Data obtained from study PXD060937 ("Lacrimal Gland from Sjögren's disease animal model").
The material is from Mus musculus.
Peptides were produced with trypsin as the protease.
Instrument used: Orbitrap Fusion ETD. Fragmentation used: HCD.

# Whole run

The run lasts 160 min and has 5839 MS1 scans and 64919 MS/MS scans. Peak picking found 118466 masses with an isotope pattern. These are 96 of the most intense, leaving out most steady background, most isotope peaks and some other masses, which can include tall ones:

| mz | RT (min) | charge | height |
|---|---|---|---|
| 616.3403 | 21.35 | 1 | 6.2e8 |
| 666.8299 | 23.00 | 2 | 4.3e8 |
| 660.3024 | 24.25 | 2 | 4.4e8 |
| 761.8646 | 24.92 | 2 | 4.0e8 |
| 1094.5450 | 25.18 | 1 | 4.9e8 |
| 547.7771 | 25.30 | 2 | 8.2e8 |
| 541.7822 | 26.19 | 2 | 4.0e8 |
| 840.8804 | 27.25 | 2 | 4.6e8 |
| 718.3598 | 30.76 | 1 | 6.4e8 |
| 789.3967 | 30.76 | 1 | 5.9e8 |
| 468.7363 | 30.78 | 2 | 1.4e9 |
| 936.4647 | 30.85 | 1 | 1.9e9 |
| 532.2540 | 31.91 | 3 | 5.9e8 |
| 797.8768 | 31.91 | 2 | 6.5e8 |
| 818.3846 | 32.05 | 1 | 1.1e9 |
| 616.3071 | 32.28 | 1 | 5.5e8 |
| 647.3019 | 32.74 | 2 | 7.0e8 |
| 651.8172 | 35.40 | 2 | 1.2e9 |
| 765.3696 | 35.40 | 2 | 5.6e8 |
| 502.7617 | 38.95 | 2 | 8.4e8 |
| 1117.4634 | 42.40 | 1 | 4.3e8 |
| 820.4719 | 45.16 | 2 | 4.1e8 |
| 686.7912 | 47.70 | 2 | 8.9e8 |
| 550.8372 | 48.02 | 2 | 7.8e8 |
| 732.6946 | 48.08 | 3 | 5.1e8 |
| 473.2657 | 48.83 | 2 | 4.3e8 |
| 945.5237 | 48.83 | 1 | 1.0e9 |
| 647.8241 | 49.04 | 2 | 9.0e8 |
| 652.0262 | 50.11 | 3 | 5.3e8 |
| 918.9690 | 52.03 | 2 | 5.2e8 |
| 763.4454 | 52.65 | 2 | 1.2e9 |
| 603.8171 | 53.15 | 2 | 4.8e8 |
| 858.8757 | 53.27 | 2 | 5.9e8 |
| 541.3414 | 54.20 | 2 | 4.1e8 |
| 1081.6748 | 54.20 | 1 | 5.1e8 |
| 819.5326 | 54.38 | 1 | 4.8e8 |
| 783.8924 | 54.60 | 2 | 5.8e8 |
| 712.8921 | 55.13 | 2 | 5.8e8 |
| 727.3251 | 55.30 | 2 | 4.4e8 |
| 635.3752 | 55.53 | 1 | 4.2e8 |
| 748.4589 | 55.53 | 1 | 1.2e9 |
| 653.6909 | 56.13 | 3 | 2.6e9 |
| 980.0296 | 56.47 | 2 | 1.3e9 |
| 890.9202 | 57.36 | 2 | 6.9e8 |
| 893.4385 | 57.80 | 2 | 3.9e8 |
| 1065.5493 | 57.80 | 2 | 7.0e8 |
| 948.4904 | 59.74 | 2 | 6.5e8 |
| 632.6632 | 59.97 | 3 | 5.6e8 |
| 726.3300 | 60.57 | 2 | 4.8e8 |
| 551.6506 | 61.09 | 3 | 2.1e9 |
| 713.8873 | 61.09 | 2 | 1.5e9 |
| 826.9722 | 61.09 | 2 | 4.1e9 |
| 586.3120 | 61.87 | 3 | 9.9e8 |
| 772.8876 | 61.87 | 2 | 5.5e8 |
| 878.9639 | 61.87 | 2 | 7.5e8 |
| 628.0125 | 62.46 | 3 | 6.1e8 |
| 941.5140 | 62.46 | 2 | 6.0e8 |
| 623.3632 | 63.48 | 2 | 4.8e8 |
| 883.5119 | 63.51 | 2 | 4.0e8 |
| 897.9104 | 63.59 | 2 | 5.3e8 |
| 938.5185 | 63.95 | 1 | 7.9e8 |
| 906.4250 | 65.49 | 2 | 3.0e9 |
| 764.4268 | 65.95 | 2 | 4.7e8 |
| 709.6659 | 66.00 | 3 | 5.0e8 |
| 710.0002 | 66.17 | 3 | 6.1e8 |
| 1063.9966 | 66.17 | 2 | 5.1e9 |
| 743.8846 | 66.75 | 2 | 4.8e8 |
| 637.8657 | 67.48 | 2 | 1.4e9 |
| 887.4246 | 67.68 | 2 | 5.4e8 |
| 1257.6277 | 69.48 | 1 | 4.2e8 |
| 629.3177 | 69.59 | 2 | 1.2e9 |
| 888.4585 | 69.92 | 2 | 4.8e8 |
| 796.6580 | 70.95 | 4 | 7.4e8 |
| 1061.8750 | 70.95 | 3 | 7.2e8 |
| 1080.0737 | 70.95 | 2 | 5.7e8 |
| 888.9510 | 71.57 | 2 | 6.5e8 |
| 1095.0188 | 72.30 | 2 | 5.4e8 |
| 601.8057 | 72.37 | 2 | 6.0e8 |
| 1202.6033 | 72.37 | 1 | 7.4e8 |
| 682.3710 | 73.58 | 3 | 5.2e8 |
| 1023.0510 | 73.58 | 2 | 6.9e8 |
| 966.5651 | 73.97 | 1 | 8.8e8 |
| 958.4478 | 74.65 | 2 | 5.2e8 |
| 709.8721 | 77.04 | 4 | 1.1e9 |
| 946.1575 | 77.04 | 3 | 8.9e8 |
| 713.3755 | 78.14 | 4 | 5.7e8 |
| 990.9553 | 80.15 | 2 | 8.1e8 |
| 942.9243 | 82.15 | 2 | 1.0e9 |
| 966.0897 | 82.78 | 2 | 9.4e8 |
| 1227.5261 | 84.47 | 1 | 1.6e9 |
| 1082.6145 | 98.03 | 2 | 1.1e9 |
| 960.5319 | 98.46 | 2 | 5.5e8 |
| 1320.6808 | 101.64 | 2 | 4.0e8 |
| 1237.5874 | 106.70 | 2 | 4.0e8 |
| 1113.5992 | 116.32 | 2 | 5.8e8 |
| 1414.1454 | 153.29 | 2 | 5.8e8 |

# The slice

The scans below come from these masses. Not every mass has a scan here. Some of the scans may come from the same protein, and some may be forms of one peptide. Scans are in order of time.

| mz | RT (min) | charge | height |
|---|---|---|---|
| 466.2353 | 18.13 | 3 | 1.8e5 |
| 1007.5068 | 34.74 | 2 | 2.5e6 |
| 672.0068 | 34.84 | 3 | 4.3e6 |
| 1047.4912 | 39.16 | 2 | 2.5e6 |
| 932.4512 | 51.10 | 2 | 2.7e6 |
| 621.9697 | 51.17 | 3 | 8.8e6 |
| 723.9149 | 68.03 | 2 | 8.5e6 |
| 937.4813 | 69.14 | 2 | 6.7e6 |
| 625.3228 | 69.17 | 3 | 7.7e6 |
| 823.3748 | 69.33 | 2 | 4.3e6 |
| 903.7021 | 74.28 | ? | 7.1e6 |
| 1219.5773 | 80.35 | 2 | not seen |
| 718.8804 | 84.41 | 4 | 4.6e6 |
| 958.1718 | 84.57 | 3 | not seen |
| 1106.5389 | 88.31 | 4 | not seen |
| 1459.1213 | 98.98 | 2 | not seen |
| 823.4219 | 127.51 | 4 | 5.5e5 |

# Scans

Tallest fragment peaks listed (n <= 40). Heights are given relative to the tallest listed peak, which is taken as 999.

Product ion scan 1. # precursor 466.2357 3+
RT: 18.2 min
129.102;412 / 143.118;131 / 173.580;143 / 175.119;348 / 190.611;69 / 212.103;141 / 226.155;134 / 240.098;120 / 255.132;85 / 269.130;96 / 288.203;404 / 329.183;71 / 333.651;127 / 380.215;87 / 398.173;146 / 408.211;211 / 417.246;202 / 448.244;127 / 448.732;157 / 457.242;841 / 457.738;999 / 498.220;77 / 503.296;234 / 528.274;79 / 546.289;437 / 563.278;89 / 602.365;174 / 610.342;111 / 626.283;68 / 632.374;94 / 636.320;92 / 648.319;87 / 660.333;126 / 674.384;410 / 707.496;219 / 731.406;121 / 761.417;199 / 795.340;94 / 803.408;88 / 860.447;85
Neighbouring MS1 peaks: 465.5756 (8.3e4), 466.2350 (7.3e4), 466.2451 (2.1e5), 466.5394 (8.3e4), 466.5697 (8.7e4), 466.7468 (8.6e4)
Candidate sequences:
* RNHEEEVNTLR - 0.99
Marked peaks: 175.119 y1 | 288.203 y2 | 503.296 y4 | 602.365 y5 | 731.406 y6 | 860.447 y7 | 408.211 b3 | 269.130 b4^2 | 333.651 b5^2 | 795.340 b6 | 398.173 b6^2 | 380.215 a3 | 329.183 NTL internal

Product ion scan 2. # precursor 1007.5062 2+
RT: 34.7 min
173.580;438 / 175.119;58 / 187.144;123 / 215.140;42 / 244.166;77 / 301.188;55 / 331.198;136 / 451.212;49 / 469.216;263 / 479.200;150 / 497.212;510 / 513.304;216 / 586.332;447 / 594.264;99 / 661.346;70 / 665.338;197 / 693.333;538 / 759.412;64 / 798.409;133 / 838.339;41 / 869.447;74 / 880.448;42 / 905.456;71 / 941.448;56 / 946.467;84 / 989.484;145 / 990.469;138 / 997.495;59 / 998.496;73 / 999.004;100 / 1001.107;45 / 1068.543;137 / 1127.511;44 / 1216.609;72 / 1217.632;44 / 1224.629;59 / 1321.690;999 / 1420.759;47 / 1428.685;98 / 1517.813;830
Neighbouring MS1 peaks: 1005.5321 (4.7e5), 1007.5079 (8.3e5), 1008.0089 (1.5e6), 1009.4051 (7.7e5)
Candidate sequences:
* GSGTGHPVPGVAQAPDSPAGVR - 0.90
Marked peaks: 175.119 y1 | 586.332 y6 | 798.409 y8 | 869.447 y9 | 997.495 y10 | 1068.543 y11 | 1224.629 y13 | 1321.690 y14 | 661.346 y14^2 | 1420.759 y15 | 1517.813 y16 | 759.412 y16^2 | 497.212 b6 | 594.264 b7 | 693.333 b8 | 946.467 b11 | 1216.609 b14 | 1428.685 b16 | 479.200 b6-H2O | 469.216 a6 | 665.338 a8 | 998.496 precursor-H2O^2 | 999.004 precursor-NH3^2

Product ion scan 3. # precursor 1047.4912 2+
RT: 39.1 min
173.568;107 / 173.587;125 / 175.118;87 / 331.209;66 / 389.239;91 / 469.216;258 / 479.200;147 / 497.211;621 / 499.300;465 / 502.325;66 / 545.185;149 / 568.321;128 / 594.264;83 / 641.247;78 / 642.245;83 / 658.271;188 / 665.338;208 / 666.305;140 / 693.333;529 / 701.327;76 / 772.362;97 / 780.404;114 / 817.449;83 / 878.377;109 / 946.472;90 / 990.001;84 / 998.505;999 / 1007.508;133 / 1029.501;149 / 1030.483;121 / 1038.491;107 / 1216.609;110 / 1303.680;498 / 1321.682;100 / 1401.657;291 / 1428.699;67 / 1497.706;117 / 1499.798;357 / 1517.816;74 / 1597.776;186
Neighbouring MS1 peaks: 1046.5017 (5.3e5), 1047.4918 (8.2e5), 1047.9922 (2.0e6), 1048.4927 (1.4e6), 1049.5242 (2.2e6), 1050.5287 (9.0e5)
Compared with scan 2, this peptide measures about 79.97 Da heavier. Shared peaks include that scan's b6, b7, b8, b11, b14, b16 and y1. Moved by the same mass, divided by the ion's charge: scan 2's y6 to 666.305, y8 to 878.377, y14 to 1401.657, y14^2 to 701.327, y16 to 1597.776.
Candidate sequences:
* GSGTGHPVPGVAQAPDS[Phospho]PAGVR - 0.90
Marked peaks: 175.118 y1 | 331.209 y3 | 499.300 y5 | 666.305 y6 | 878.377 y8 | 1401.657 y14 | 701.327 y14^2 | 1597.776 y16 | 497.211 b6 | 594.264 b7 | 693.333 b8 | 946.472 b11 | 1216.609 b14 | 1428.699 b16 | 568.321 y6-H3PO4 | 780.404 y8-H3PO4 | 1303.680 y14-H3PO4 | 1499.798 y16-H3PO4 | 479.200 b6-H2O | 1497.706 b17-H3PO4 | 469.216 a6 | 665.338 a8 | 998.505 precursor-H3PO4^2 | 1038.491 precursor-H2O^2

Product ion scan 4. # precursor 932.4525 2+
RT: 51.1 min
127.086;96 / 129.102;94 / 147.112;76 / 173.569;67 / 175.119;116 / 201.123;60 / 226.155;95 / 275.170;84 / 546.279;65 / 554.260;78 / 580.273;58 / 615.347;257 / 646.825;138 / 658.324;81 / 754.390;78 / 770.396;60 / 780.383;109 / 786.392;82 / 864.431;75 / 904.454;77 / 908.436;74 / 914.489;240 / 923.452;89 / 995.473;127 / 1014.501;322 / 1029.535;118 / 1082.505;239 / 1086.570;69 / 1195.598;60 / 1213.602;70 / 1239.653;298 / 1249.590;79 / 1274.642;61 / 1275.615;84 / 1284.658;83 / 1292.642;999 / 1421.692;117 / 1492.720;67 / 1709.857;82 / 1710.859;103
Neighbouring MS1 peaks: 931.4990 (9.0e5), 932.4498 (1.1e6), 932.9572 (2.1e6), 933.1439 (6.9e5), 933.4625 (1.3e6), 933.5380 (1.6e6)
Candidate sequences:
* LGGGSAEPLSSQSFSFHR - 0.99
Marked peaks: 175.119 y1 | 546.279 y4 | 780.383 y6 | 908.436 y7 | 995.473 y8 | 1082.505 y9 | 1195.598 y10 | 1292.642 y11 | 646.825 y11^2 | 1421.692 y12 | 1492.720 y13 | 1274.642 y11-H2O | 1275.615 y11-NH3 | 554.260 b7-H2O | 923.452 precursor-H2O^2 | 201.123 LS internal

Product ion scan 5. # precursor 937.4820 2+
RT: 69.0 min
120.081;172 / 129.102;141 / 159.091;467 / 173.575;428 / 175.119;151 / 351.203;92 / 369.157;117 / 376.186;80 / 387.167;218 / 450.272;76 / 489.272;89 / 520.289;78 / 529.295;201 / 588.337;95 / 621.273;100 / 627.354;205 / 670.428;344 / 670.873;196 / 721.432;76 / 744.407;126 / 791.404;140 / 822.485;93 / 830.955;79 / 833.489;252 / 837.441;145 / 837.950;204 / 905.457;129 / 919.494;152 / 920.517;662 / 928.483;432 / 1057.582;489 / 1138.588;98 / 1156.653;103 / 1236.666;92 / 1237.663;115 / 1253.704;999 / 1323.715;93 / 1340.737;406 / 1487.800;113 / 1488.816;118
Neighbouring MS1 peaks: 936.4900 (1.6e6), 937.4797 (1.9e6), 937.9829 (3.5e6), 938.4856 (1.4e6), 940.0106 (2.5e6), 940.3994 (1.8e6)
Candidate sequences:
* EAWFSPVHSYPLLATR - 0.99
Marked peaks: 175.119 y1 | 670.428 y6 | 833.489 y7 | 920.517 y8 | 1057.582 y9 | 529.295 y9^2 | 1156.653 y10 | 1253.704 y11 | 627.354 y11^2 | 1340.737 y12 | 670.873 y12^2 | 1487.800 y13 | 744.407 y13^2 | 837.441 y14^2 | 387.167 b3 | 621.273 b5 | 520.289 y9-H2O^2 | 1236.666 y11-NH3 | 1323.715 y12-NH3 | 369.157 b3-H2O | 928.483 precursor-H2O^2 | 120.081 immonium F | 159.091 immonium W | 837.950 y14^2 iso1 | 1237.663 y11-NH3 iso1 | 1488.816 y13 iso1

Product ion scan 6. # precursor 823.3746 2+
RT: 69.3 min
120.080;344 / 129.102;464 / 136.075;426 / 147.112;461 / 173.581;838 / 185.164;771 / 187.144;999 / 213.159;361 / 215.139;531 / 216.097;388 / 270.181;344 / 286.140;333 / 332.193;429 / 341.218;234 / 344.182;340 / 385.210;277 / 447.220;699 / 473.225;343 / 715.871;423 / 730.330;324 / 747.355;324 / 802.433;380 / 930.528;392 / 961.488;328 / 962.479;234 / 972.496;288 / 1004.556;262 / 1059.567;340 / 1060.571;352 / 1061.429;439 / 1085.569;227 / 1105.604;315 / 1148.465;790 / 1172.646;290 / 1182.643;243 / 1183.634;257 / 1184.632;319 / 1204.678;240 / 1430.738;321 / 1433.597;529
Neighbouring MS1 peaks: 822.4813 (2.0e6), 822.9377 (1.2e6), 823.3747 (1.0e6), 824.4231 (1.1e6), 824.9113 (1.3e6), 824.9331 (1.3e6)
Candidate sequences:
* VLGDLSSEDGC[Methylthio]TYLK - 0.99
Marked peaks: 147.112 y1 | 730.330 y6 | 1061.429 y9 | 1148.465 y10 | 1433.597 y13 | 213.159 b2 | 270.181 b3 | 385.210 b4 | 129.102 y1-H2O | 185.164 a2 | 286.140 LGD internal | 136.075 immonium Y

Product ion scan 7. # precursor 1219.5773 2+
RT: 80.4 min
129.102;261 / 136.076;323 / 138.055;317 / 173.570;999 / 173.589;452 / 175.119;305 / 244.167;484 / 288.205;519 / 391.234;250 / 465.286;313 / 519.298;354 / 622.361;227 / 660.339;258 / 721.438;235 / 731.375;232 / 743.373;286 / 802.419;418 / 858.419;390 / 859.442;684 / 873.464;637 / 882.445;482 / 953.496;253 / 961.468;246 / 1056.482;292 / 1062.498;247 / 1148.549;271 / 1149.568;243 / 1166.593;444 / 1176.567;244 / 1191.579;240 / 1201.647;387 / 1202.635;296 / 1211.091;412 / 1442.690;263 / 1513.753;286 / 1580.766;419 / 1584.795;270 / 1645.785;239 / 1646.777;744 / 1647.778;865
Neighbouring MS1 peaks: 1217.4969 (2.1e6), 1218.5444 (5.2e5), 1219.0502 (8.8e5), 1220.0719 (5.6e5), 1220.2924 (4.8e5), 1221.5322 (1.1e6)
Candidate sequences:
* LTIHYDN[Deamidated]GFSISTEPQDGAFPK - 0.90
Marked peaks: 244.167 y2 | 391.234 y3 | 519.298 y5 | 859.442 y8 | 1176.567 y11 | 1580.766 y15 | 465.286 b4 | 743.373 b6 | 858.419 b7 | 1062.498 b9 | 129.102 y1-H2O | 1211.091 precursor-NH3^2 | 136.076 immonium Y

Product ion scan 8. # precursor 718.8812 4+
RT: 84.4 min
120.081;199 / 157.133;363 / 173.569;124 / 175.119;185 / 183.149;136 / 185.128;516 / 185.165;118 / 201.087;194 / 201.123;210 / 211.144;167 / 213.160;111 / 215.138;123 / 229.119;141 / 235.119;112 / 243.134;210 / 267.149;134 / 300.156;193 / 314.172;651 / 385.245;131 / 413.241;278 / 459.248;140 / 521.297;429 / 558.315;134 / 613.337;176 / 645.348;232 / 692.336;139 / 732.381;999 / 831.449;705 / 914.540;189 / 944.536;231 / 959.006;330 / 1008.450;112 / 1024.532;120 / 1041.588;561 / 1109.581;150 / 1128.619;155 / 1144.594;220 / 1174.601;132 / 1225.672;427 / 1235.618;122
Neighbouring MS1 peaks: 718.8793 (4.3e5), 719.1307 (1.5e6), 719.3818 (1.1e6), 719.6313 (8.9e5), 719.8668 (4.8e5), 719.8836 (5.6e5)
Candidate sequences:
* LAEVLEAVMPHLDQTPSPLVSSVFHR - 0.99
Marked peaks: 175.119 y1 | 459.248 y3 | 558.315 y4 | 645.348 y5 | 732.381 y6 | 831.449 y7 | 944.536 y8 | 1041.588 y9 | 521.297 y9^2 | 1128.619 y10 | 1225.672 y11 | 613.337 y11^2 | 959.006 y17^2 | 1024.532 y18^2 | 1109.581 y20^2 | 185.128 b2 | 314.172 b3 | 413.241 b4 | 157.133 a2 | 385.245 a4 | 183.149 PL-CO internal | 185.165 VL-CO internal | 201.087 AE internal | 201.123 EV-CO internal | 211.144 PL internal | 213.160 VL internal | 215.138 LE-CO internal | 229.119 EV internal | 235.119 PH internal | 243.134 LE internal | 300.156 AEV internal | 692.336 PHLDQT internal | 120.081 immonium F

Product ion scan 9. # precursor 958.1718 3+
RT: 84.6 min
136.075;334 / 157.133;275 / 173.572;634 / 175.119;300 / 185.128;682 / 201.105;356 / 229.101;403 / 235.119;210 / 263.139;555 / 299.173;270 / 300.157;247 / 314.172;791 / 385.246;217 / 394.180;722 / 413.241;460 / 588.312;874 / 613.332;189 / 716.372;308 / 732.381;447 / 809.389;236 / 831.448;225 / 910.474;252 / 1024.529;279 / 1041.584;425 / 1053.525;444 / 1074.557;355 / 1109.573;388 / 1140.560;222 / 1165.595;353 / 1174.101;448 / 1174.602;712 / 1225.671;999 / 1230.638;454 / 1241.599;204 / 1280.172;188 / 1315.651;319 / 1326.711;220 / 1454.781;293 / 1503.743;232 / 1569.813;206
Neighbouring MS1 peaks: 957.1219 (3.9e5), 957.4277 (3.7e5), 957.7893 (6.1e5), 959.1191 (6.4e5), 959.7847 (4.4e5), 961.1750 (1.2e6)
The same neutral mass as scan 8, in a different charge state and at about the same time. The peaks in common include that scan's y1, y6, y7, y9, y11, y11^2, y18^2 and y20^2.
Candidate sequences:
* LAEVLEAVMPHLDQTPSPLVSSVFHR - 0.99
Marked peaks: 175.119 y1 | 732.381 y6 | 831.448 y7 | 1041.584 y9 | 1225.671 y11 | 613.332 y11^2 | 1326.711 y12 | 1454.781 y13 | 1569.813 y14 | 910.474 y16^2 | 1024.529 y18^2 | 1109.573 y20^2 | 1174.101 y21^2 | 1230.638 y22^2 | 1280.172 y23^2 | 185.128 b2 | 314.172 b3 | 413.241 b4 | 1165.595 y21-NH3^2 | 157.133 a2 | 385.246 a4 | 201.105 MP-CO internal | 229.101 MP internal | 235.119 PH internal | 300.157 AEV internal | 1174.602 y21^2 iso1

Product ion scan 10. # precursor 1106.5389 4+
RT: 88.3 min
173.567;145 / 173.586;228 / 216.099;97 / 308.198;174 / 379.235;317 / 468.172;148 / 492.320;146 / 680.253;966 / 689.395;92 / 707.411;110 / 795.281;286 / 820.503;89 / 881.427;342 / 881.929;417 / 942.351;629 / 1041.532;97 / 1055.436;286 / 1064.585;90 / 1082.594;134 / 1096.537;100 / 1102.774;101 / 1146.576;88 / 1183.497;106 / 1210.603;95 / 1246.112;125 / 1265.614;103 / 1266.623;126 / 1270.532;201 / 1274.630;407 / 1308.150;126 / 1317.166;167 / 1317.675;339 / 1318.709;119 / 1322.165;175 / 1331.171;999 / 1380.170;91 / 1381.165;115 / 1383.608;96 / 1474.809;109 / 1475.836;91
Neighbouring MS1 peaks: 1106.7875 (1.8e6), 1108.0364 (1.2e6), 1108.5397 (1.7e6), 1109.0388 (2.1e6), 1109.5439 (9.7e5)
Candidate sequences: no peptide assigned

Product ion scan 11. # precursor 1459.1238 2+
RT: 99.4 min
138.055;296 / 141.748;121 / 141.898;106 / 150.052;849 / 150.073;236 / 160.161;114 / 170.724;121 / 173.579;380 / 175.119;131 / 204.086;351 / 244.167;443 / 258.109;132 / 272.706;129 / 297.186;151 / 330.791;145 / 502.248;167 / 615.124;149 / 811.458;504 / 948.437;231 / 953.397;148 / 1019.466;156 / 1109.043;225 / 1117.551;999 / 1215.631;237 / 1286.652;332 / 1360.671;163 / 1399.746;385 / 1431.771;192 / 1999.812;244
Candidate sequences:
* C[Methylthio]C[Methylthio]AEANPPAC[Methylthio]YGTVLAEFQPLVEEPK - 0.90
Marked peaks: 244.167 y2 | 502.248 y4 | 811.458 y7 | 1215.631 y10 | 1286.652 y11 | 1399.746 y12 | 1117.551 y20^2 | 1109.043 y20-NH3^2

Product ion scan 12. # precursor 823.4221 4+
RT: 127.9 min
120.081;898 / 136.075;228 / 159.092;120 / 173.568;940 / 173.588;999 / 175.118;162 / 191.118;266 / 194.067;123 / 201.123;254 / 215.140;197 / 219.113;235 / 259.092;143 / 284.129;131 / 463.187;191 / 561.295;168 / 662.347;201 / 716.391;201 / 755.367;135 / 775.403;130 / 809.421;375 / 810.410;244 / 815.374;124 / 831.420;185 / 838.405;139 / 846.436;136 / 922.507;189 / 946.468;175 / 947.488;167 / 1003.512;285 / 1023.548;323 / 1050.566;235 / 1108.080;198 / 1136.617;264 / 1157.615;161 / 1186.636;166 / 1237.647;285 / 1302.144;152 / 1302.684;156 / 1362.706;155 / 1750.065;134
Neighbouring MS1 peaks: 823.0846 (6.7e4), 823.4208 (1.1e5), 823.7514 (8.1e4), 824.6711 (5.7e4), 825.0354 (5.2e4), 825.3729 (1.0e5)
Candidate sequences:
* FAEDILETSADSLEHVLHFITIFTGSIER - 0.90
Marked peaks: 175.118 y1 | 561.295 y5 | 662.347 y6 | 809.421 y7 | 922.507 y8 | 1023.548 y9 | 1136.617 y10 | 1186.636 y21^2 | 219.113 b2 | 463.187 b4 | 191.118 a2 | 120.081 immonium F

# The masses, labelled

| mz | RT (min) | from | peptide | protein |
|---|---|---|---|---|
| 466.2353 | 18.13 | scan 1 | RNHEEEVNTLR | Krt31 (or a close relative), a contaminant |
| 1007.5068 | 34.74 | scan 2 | GSGTGHPVPGVAQAPDSPAGVR | Sntb1 |
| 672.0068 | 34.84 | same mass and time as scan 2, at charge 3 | GSGTGHPVPGVAQAPDSPAGVR | Sntb1 |
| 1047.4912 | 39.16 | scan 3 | GSGTGHPVPGVAQAPDS[Phospho]PAGVR | Sntb1 |
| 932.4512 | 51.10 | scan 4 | LGGGSAEPLSSQSFSFHR | Sntb1 |
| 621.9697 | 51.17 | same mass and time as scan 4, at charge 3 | LGGGSAEPLSSQSFSFHR | Sntb1 |
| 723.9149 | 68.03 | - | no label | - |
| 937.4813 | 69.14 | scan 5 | EAWFSPVHSYPLLATR | Sntb1 |
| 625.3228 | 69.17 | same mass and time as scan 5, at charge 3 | EAWFSPVHSYPLLATR | Sntb1 |
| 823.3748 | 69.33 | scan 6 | VLGDLSSEDGC[Methylthio]TYLK | Mccc1 |
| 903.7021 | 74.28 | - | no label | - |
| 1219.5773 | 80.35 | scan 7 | LTIHYDN[Deamidated]GFSISTEPQDGAFPK | Sntb1 |
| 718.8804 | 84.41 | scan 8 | LAEVLEAVMPHLDQTPSPLVSSVFHR | Ube4a |
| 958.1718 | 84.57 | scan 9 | LAEVLEAVMPHLDQTPSPLVSSVFHR | Ube4a |
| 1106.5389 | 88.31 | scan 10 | no label | - |
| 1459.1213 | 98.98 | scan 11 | C[Methylthio]C[Methylthio]AEANPPAC[Methylthio]YGTVLAEFQPLVEEPK | Alb |
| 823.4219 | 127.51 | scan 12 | FAEDILETSADSLEHVLHFITIFTGSIER | Ube4a |

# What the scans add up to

- Scans 2, 3, 4, 5 and 7: 4 peptides of Beta-1-syntrophin (Sntb1, Q99L88). These scans cover residues 70-91, 221-238, 363-378 and 454-475 of its 537 residues.
- Scans 8, 9 and 12: 2 peptides of Ubiquitin conjugation factor E4 A (Ube4a, E9Q735). These scans cover residues 642-670 and 680-705 of its 1028 residues.